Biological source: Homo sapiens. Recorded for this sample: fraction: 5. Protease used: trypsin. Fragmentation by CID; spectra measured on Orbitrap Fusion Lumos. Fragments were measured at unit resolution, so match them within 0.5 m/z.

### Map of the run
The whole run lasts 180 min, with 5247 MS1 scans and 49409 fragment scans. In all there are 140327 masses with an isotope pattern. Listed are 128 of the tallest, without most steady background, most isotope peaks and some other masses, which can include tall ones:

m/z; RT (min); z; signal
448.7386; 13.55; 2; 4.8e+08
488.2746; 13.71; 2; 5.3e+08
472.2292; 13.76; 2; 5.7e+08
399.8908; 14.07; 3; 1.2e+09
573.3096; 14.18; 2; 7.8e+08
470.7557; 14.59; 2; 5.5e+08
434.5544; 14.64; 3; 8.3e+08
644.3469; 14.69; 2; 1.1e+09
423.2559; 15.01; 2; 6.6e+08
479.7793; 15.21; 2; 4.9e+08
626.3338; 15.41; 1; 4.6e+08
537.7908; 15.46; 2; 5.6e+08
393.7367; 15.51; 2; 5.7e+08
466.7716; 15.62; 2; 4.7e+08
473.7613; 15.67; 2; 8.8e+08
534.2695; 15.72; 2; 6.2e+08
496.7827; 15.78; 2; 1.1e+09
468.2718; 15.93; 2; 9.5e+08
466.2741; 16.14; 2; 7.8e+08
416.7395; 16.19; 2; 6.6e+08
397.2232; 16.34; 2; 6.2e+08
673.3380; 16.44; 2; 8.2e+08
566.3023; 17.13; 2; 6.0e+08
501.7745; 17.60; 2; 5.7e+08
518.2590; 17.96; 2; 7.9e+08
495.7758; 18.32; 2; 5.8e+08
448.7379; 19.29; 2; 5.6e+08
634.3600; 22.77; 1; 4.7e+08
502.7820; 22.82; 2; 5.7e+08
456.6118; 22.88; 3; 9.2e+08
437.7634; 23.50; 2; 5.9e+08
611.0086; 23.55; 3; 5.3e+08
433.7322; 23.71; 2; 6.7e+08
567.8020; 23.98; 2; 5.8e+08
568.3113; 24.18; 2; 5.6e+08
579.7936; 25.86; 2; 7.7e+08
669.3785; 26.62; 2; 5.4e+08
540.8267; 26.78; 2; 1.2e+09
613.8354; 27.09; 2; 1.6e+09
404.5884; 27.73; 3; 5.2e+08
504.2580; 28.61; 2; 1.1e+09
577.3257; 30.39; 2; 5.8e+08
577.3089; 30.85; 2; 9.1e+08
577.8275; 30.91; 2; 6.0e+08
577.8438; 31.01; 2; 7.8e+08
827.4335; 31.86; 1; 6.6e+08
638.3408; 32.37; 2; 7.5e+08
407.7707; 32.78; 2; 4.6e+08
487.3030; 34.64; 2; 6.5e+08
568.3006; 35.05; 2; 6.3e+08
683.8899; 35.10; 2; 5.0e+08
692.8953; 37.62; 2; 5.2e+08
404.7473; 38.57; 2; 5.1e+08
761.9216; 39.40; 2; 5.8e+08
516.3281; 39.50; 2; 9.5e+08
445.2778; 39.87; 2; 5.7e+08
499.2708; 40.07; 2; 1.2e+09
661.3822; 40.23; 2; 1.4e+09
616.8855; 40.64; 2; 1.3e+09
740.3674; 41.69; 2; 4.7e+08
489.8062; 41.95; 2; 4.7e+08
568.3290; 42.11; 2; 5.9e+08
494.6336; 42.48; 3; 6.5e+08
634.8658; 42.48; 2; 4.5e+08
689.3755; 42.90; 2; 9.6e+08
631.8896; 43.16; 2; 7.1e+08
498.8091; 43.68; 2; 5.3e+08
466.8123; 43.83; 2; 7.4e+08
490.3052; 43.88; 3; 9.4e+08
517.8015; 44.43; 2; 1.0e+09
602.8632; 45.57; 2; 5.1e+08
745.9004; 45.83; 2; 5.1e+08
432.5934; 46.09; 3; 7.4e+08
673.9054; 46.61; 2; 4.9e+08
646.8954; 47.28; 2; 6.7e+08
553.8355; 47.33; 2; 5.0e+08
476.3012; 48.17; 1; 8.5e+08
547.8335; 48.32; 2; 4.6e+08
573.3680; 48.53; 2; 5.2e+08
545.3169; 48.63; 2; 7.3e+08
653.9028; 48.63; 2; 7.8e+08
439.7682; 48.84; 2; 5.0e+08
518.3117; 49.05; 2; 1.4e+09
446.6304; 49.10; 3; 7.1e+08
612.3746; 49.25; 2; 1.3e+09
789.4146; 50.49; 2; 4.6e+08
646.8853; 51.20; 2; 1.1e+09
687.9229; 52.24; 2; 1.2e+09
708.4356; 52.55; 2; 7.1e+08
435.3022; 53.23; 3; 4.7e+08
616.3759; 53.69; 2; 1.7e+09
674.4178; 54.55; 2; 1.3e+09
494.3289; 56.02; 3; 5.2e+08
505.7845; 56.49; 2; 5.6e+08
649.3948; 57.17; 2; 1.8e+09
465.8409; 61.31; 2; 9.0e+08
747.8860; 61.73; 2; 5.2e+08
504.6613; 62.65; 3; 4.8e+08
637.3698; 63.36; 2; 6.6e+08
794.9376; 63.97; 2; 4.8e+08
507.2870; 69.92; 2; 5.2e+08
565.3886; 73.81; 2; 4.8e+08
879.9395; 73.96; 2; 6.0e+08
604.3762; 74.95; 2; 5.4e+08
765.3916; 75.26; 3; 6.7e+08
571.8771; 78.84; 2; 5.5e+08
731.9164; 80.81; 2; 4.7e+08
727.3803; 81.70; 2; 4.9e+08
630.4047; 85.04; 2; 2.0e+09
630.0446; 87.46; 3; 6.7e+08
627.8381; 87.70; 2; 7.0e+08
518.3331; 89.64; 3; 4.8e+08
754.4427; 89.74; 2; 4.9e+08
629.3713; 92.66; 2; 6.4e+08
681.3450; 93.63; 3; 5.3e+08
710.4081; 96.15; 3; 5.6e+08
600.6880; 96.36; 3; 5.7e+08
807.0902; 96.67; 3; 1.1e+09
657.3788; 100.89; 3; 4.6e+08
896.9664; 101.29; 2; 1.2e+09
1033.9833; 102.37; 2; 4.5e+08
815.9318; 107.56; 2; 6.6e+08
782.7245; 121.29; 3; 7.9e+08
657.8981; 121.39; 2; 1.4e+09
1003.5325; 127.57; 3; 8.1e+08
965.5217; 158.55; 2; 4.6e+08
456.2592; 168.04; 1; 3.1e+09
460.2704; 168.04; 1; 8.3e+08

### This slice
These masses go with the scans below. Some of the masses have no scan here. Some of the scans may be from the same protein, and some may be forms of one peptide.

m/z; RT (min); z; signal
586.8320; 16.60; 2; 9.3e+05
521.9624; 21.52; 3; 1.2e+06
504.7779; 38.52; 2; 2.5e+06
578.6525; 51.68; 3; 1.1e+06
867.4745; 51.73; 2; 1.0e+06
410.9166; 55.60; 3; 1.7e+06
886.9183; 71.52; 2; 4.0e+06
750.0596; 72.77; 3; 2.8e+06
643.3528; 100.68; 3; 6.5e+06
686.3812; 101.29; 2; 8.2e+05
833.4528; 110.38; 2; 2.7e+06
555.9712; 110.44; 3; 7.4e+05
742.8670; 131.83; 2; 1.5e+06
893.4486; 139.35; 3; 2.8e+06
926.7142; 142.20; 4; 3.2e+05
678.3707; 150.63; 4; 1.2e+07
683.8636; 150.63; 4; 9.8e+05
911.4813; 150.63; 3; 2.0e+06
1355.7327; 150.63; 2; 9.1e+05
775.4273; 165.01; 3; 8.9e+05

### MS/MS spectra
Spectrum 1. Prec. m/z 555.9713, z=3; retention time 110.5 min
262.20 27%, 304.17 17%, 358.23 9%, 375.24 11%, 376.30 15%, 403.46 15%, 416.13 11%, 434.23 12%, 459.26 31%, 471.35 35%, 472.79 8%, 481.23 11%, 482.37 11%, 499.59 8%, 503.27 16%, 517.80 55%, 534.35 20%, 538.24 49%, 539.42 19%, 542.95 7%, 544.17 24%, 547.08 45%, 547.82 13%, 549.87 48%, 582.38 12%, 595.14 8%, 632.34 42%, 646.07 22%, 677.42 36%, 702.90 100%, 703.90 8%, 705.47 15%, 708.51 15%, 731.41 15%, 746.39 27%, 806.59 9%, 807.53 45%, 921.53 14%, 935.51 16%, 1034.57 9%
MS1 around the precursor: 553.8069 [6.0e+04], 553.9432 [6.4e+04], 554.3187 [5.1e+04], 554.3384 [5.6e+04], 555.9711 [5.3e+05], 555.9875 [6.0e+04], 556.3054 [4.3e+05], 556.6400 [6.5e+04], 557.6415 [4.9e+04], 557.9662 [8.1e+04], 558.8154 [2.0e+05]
Peptide call: (tmt)-QSFLTEVEQLSR, 99%
Matched peaks:
262.20  y2
375.24  y3
503.27  y4
632.34  y5
731.41  y6
481.23  y8++
538.24  y9++
358.23  b1
705.47  b4
806.59  b5
935.51  b6
1034.57  b7
517.80  b7++
582.38  b8++
702.90  b10++
746.39  b11++
459.26  b6-H2O++
677.42  a4
646.07  y11-H2O++ or b9++
549.87  precursor-H2O+++

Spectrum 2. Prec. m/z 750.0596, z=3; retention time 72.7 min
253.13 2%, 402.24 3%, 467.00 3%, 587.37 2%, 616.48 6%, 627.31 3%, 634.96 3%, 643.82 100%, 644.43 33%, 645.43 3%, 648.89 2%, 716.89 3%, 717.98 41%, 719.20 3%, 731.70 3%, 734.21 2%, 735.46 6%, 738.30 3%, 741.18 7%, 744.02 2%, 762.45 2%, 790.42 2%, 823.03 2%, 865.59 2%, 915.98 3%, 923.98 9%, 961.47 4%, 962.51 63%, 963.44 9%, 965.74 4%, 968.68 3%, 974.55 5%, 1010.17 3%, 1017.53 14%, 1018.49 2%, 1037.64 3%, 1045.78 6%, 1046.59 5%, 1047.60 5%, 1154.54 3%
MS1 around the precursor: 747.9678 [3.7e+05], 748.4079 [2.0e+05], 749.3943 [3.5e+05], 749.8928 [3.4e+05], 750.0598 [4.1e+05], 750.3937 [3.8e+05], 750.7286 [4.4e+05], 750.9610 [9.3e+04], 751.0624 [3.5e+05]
Peptide call: (tmt)-ATPGAYGDIRPSAASWVGSR, 99%
Matched peaks:
1017.53  y10
643.82  y12++
923.98  y18++
974.55  y19++
402.24  b2
627.31  b5
790.42  b6
962.51  b8
915.98  b16++
1037.64  b19++
634.96  y12-H2O++
1047.60  a9
963.44  b8 isotope
1018.49  y10 isotope

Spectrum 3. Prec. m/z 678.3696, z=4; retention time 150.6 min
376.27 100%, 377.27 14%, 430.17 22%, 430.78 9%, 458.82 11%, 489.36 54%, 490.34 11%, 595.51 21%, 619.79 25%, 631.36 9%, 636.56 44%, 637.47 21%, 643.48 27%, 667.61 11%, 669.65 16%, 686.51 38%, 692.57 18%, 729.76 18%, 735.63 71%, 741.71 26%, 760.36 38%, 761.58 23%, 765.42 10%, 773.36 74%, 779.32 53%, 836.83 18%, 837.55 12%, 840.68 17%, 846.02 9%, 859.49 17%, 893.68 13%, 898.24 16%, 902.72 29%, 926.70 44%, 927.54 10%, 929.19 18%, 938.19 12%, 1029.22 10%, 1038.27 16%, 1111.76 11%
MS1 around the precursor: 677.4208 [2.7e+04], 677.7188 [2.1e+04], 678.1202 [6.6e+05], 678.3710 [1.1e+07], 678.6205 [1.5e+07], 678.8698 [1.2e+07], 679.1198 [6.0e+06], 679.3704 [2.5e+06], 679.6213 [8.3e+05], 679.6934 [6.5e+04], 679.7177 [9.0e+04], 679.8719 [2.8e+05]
Peptide call: (tmt)-SQDAEVGDGTTSVTLLAAEFLK(tmt), 99%
Matched peaks:
376.27  y1
489.36  y2
636.56  y3
765.42  y4
667.61  y10++
840.68  y14++
898.24  y15++
926.70  y16++
631.36  b4
760.36  b5
859.49  b6
846.02  b15++
902.72  b16++
938.19  b17++
1038.27  b19++
1111.76  b20++
893.68  b16-H2O++
929.19  b17-H2O++
1029.22  b19-H2O++
377.27  y1 isotope
490.34  y2 isotope
637.47  y3 isotope

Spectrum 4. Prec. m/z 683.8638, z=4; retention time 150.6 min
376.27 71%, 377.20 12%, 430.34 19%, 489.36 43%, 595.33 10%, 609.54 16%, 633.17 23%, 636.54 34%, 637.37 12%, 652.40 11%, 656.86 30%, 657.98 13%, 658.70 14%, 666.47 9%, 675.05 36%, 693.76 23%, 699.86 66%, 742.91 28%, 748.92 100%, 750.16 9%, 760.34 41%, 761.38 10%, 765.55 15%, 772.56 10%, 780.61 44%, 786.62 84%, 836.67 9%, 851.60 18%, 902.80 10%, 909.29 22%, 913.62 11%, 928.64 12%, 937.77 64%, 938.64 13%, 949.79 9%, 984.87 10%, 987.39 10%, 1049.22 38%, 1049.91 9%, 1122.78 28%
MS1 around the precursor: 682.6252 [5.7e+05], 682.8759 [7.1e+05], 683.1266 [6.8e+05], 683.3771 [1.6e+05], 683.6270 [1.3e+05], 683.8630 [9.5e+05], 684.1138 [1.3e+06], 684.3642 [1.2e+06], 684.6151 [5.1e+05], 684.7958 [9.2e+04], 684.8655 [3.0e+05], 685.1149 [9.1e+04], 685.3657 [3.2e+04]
Peptide call: unknown

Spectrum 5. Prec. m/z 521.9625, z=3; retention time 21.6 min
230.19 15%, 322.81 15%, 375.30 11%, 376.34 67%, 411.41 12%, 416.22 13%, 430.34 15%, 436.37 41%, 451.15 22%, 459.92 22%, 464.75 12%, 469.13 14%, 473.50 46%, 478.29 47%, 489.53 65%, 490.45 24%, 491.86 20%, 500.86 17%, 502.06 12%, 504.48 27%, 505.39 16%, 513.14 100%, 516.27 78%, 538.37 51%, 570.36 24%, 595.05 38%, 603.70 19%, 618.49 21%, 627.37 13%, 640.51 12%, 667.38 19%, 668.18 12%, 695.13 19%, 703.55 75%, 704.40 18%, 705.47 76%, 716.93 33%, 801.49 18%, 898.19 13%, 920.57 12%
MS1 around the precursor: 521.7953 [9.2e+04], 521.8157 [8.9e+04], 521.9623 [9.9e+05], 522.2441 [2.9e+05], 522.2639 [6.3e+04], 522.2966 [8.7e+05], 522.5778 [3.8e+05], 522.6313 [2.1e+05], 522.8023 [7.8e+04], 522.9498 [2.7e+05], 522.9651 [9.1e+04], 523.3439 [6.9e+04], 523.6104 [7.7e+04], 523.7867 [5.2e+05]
Peptide call: (tmt)-REESQSEIK(tmt), 99%
Matched peaks:
376.34  y1
489.53  y2
618.49  y3
705.47  y4
920.57  y6
322.81  b3++
430.34  b5++
538.37  b7++
595.05  b8++
627.37  b3-NH3
464.75  b6-H2O++
516.27  precursor-H2O+++
490.45  y2 isotope

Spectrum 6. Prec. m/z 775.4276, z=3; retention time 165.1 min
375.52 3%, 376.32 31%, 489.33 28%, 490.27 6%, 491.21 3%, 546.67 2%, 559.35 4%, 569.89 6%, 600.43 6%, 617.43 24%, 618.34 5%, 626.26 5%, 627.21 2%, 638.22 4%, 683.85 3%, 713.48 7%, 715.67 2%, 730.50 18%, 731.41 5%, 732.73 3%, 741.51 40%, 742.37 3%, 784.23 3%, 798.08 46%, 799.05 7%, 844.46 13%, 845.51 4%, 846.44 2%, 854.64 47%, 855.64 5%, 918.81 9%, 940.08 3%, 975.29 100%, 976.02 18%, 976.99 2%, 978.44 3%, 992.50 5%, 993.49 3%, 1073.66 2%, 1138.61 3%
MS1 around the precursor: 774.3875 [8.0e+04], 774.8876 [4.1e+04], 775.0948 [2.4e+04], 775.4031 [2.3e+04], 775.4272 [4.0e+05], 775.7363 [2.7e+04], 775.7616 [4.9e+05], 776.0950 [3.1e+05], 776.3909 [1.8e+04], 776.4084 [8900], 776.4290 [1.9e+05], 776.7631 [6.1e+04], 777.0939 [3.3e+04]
Peptide call: (tmt)-MVVDAVM(ox)M(ox)LDDLLQLK(tmt), 85%; alternatively (tmt)-M(ox)VVDAVM(ox)MLDDLLQLK(tmt), 5%; alternatively (tmt)-M(ox)VVDAVMM(ox)LDDLLQLK(tmt), 5%
Too few site-determining ions to place the modification firmly.
Matched peaks for the first candidate:
376.32  y1
489.33  y2
617.43  y3
730.50  y4
1073.66  y7
559.35  b3
844.46  b6
1138.61  b8
569.89  b8++
626.26  b9++
683.85  b10++
741.51  b11++
798.08  b12++
854.64  b13++
918.81  b14++
975.29  b15++
600.43  y3-NH3
713.48  y4-NH3
490.27  y2 isotope
618.34  y3 isotope
731.41  y4 isotope

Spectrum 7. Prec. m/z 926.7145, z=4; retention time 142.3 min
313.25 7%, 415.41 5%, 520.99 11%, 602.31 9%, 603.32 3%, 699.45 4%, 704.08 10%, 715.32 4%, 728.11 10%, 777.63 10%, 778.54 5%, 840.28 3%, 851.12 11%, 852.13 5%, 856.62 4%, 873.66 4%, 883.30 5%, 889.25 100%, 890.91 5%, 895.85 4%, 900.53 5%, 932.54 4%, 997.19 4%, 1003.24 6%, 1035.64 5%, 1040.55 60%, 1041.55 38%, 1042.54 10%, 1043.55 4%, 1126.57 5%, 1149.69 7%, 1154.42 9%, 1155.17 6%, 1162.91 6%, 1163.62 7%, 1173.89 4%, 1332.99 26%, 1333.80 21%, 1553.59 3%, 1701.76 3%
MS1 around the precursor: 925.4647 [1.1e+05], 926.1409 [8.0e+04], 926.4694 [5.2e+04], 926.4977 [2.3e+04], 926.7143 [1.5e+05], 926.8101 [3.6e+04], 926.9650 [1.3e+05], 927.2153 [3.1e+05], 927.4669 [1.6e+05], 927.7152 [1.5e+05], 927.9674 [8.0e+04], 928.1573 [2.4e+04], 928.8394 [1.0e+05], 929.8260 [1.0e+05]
Peptide call: (tmt)-AALMFANAEEEFFYEEQGK(tmt)PEVLGGPDTR, 90%
Matched peaks:
602.31  y6
715.32  y7
1040.55  y10
520.99  y10++
699.45  y11++
728.11  y12++
856.62  y14++
1149.69  y18++
895.85  y21+++
704.08  b11++
1553.59  b12
777.63  b12++
851.12  b13++
932.54  b14++
997.19  b15++
1154.42  b18++
1332.99  b19++
603.32  y6 isotope
1041.55  y10 isotope

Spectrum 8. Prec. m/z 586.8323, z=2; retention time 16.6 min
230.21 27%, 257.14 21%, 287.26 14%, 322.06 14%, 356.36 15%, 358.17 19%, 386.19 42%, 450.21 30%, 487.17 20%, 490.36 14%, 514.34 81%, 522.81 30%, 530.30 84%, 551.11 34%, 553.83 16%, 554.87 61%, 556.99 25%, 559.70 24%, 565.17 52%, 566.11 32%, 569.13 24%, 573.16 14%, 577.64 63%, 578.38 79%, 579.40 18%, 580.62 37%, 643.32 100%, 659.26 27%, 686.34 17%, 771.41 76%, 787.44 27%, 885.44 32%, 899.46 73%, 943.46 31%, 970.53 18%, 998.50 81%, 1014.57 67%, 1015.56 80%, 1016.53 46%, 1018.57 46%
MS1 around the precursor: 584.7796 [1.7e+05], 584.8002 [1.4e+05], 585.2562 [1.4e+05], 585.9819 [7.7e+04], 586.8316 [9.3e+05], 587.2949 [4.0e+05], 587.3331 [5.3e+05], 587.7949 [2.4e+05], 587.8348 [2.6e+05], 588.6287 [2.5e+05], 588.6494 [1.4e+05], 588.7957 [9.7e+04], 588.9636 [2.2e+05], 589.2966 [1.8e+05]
Peptide call: (tmt)-GVQEQQVR, 99%
Matched peaks:
530.30  y4
659.26  y5
787.44  y6
287.26  b1
386.19  b2
514.34  b3
643.32  b4
771.41  b5
899.46  b6
998.50  b7
257.14  y2-NH3
358.17  a2
970.53  a7
577.64  precursor-H2O++

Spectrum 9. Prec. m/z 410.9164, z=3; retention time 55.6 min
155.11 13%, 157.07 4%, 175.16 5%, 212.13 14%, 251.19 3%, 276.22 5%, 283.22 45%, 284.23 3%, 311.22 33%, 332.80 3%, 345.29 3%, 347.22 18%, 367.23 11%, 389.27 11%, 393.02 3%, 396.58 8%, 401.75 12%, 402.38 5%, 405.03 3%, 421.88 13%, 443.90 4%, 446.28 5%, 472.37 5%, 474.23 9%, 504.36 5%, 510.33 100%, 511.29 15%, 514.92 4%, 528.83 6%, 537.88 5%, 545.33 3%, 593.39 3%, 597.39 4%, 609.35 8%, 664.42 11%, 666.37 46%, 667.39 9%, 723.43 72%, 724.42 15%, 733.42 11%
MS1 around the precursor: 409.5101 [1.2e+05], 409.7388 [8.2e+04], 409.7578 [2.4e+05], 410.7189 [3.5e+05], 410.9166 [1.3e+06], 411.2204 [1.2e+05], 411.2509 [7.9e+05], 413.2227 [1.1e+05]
Peptide call: (tmt)-DRLLDTLR, 90%
Matched peaks:
175.16  y1
389.27  y3
504.36  y4
443.90  y7++
345.29  b1
251.19  b2++
421.88  b5++
472.37  b6++
528.83  b7++
157.07  y1-H2O
597.39  b3-NH3
405.03  precursor-H2O+++

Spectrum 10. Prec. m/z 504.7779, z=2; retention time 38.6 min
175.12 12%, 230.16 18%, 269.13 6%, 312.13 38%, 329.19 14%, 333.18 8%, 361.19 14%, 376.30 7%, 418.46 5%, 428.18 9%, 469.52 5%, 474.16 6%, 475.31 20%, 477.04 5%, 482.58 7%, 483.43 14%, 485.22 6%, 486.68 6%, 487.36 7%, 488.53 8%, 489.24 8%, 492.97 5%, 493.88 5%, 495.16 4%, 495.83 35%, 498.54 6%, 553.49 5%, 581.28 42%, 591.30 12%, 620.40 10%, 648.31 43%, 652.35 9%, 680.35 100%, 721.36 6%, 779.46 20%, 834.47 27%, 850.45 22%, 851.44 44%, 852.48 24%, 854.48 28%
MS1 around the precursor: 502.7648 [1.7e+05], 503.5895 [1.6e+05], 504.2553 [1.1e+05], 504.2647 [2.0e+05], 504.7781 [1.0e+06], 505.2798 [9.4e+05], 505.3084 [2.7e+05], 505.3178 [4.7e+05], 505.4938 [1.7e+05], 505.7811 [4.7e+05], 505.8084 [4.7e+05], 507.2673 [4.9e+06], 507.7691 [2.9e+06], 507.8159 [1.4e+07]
Peptide call: (tmt)-MGYVPGR, 95%
Matched peaks:
175.12  y1
329.19  y3
428.18  y4
591.30  y5
648.31  y6
361.19  b1
581.28  b3
680.35  b4
834.47  b6
312.13  y3-NH3
333.18  a1
652.35  a4
495.83  precursor-H2O++

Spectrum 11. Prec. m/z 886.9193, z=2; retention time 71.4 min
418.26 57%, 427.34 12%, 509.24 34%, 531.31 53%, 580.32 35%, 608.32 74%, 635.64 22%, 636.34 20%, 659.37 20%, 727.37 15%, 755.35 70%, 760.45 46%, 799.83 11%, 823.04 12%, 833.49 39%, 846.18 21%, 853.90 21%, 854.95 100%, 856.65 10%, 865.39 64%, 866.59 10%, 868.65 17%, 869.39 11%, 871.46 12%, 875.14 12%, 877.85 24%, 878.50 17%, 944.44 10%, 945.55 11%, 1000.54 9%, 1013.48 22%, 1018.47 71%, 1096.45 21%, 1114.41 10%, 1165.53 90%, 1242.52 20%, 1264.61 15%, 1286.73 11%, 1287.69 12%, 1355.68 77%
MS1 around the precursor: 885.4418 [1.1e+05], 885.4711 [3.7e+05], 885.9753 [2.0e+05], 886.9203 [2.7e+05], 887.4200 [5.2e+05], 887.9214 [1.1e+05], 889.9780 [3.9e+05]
Peptide call: (tmt)-C(triox)QVFEETQIGGER, 90%
Matched peaks:
418.26  y4
531.31  y5
659.37  y6
760.45  y7
1018.47  y9
1165.53  y10
1264.61  y11
509.24  b2
608.32  b3
755.35  b4
1013.48  b6
1114.41  b7
1242.52  b8
1355.68  b9
871.46  y8-H2O
1000.54  y9-H2O
1096.45  b7-H2O
580.32  a3
727.37  a4
877.85  precursor-H2O++

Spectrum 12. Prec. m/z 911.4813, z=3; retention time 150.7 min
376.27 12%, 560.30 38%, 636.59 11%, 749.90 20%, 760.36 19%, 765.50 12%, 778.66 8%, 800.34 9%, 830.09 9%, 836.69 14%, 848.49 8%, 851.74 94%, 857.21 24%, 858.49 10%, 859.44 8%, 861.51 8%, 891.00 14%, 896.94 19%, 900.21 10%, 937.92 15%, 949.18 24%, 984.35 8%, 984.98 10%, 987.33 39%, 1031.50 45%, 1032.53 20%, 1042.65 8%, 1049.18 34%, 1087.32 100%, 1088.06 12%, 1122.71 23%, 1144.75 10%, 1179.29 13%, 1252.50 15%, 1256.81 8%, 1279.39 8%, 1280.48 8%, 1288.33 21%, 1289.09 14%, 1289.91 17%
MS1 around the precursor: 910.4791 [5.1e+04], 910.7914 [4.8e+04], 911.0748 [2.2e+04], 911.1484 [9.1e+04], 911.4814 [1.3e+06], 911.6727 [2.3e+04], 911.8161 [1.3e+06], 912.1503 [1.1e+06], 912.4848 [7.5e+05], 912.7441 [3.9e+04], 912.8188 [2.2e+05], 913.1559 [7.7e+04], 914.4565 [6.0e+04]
Compared with scan 3, the neutral mass is about 21.97 Da heavier. Shared peaks include scan 3's b5 and y1. Shifted by that mass, divided by the ion's charge: that scan's b19++ to 1049.18, b20++ to 1122.71, y14++ to 851.74.
Peptide call: (tmt)-SQDAEVGDGTTSVTLLAAEFLK(tmt) and a sodium ion in place of a proton (+21.982 Da), position not fixed by the fragments, 90%
Matched peaks:
376.27  y1
858.49  y5
1042.65  y7
1256.81  y9
851.74  y14++
987.33  y17++
1087.32  y19++
1144.75  y20++
560.30  b3
760.36  b5
1031.50  b8
1049.18  b19++
1122.71  b20++
1179.29  b21++
900.21  y15-H2O++
937.92  b17++ or y16++
1032.53  b8 isotope

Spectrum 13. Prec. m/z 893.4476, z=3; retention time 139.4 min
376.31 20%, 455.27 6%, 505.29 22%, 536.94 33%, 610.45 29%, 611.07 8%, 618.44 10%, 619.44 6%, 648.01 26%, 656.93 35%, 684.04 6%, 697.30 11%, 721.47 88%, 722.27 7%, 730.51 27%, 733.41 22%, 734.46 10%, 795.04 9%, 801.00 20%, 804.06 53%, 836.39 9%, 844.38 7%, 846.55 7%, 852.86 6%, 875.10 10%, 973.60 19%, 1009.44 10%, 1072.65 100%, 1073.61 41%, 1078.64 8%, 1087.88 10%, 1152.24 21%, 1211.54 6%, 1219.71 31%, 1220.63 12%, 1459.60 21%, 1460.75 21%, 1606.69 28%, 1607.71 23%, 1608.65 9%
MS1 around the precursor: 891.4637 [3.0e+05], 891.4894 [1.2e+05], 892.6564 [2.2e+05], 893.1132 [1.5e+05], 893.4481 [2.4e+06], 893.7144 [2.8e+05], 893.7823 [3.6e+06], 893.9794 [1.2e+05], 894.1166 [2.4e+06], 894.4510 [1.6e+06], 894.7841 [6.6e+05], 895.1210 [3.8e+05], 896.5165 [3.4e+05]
Peptide call: (tmt)-IM(ox)QDFESDTFFPEIDLEK(tmt), 99%
Matched peaks:
376.31  y1
505.29  y2
618.44  y3
846.55  y5
1072.65  y7
536.94  y7++
1219.71  y8
610.45  y8++
684.04  y9++
1009.44  b6
1211.54  b8
656.93  b9++
1459.60  b10
730.51  b10++
1606.69  b11
804.06  b11++
852.86  b12++
1087.88  b16++
1152.24  b17++
648.01  b9-H2O++
721.47  b10-H2O++
795.04  b11-H2O++
733.41  y4 or b4
973.60  b14++ or y14++
1078.64  b16-H2O++ or b7-H2O
1073.61  y7 isotope
1220.63  y8 isotope
1460.75  b10 isotope
1607.71  b11 isotope

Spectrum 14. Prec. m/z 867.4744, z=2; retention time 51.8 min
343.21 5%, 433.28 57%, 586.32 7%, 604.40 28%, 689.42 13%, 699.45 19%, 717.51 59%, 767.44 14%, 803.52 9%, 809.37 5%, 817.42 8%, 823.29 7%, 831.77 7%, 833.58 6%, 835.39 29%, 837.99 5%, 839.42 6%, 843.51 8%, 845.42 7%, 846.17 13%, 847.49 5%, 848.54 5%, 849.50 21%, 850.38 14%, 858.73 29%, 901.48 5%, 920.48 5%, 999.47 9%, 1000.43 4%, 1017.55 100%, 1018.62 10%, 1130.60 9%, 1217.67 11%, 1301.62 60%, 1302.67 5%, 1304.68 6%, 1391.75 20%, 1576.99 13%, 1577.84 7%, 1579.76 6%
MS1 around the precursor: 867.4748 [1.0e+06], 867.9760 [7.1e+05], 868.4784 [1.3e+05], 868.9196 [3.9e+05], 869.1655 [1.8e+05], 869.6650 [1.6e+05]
Peptide call: (tmt)-ISSSLPSGNNN(deam)GK(tmt), 99%
Matched peaks:
433.28  y2
833.58  y6
920.48  y7
1017.55  y8
1130.60  y9
1217.67  y10
1304.68  y11
1391.75  y12
343.21  b1
604.40  b4
717.51  b5
901.48  b7
1301.62  b11
999.47  y8-H2O
586.32  b4-H2O
699.45  b5-H2O
689.42  a5
858.73  precursor-H2O++
1018.62  y8 isotope
1302.67  b11 isotope

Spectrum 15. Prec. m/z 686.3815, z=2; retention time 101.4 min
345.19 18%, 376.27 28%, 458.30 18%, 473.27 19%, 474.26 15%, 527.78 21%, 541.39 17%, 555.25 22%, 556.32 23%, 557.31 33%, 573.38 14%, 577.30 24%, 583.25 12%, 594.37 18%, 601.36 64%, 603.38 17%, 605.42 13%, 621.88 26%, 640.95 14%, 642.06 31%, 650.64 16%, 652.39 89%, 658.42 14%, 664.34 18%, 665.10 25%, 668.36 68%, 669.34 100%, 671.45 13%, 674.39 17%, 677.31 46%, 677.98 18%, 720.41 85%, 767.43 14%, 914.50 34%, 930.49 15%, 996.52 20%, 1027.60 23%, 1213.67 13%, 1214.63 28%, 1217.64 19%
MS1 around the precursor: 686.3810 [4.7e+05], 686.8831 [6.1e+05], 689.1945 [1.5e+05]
Peptide call: (tmt)-DIFDFEK(tmt), 98%
Matched peaks:
376.27  y1
652.39  y3
767.43  y4
914.50  y5
1027.60  y6
345.19  b1
458.30  b2
605.42  b3
720.41  b4
996.52  b6
577.30  a3
677.31  precursor-H2O++

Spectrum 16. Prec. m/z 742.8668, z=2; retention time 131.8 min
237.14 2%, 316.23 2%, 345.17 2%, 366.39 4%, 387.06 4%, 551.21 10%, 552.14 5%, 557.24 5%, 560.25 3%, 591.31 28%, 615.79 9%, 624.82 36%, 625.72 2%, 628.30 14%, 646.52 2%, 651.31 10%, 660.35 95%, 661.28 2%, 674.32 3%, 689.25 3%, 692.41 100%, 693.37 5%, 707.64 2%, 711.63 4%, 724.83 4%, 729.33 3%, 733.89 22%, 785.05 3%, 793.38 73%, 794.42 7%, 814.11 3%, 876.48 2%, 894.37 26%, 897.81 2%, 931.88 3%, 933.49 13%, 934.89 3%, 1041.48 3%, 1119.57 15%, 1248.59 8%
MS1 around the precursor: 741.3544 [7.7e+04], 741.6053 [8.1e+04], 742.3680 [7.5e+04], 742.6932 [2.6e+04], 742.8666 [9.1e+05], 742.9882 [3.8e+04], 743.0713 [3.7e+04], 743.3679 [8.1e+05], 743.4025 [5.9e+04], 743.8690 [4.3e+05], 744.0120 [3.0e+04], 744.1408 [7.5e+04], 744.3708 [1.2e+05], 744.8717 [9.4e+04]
Peptide call: (tmt)-DVFTPGSWEAF, 99%
Matched peaks:
237.14  y2
793.38  y7
894.37  y8
1041.48  y9
345.17  b1
591.31  b3
692.41  b4
933.49  b7
1119.57  b8
1248.59  b9
876.48  y8-H2O
674.32  b4-H2O
733.89  precursor-H2O++
693.37  b4 isotope
794.42  y7 isotope

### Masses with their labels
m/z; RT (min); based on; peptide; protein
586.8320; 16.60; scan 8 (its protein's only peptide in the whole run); (tmt)-GVQEQQVR; ZSCAN26 (rests on one peptide)
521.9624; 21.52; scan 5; (tmt)-REESQSEIK(tmt); PPFIA1
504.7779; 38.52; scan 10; (tmt)-MGYVPGR; TFIP11
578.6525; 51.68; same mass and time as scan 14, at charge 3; (tmt)-ISSSLPSGNNN(deam)GK(tmt); INTS12
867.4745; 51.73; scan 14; (tmt)-ISSSLPSGNNN(deam)GK(tmt); INTS12
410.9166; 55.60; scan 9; (tmt)-DRLLDTLR; PPFIA1 (or a close relative)
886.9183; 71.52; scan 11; (tmt)-C(triox)QVFEETQIGGER; CCT7
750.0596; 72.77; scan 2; (tmt)-ATPGAYGDIRPSAASWVGSR; LEMD2
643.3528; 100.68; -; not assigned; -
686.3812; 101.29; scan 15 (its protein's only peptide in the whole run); (tmt)-DIFDFEK(tmt); MIGA1 (rests on one peptide)
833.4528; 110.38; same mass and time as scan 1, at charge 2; (tmt)-QSFLTEVEQLSR; IRAK1
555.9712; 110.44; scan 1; (tmt)-QSFLTEVEQLSR; IRAK1
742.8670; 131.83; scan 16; (tmt)-DVFTPGSWEAF; TFIP11
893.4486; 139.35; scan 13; (tmt)-IM(ox)QDFESDTFFPEIDLEK(tmt); DHFR
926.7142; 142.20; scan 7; (tmt)-AALMFANAEEEFFYEEQGK(tmt)PEVLGGPDTR; BCCIP (or a close relative)
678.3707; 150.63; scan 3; (tmt)-SQDAEVGDGTTSVTLLAAEFLK(tmt); CCT7
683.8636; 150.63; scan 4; not assigned; -
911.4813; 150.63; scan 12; (tmt)-SQDAEVGDGTTSVTLLAAEFLK(tmt) + a sodium ion in place of a proton (+21.982 Da) (site open); CCT7
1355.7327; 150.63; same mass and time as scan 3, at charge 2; (tmt)-SQDAEVGDGTTSVTLLAAEFLK(tmt); CCT7
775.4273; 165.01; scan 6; (tmt)-MVVDAVM(ox)M(ox)LDDLLQLK(tmt) (site uncertain); CCT7

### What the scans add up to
- Scans 3, 6, 11 and 12: 3 peptides of T-complex protein 1 subunit eta (CCT7, Q99832). These scans cover residues 85-106, 178-193 and 345-357 of its 543 residues.
- Scans 5 and 9: 2 peptides of Liprin-alpha-1 (PPFIA1, Q13136). These scans cover residues 48-55 and 1038-1046 of its 1202 residues. 1 of the peptides could also come from a close relative.
- Scans 10 and 16: 2 peptides of Tuftelin-interacting protein 11 (TFIP11, Q9UBB9). These scans cover residues 160-166 and 597-607 of its 837 residues.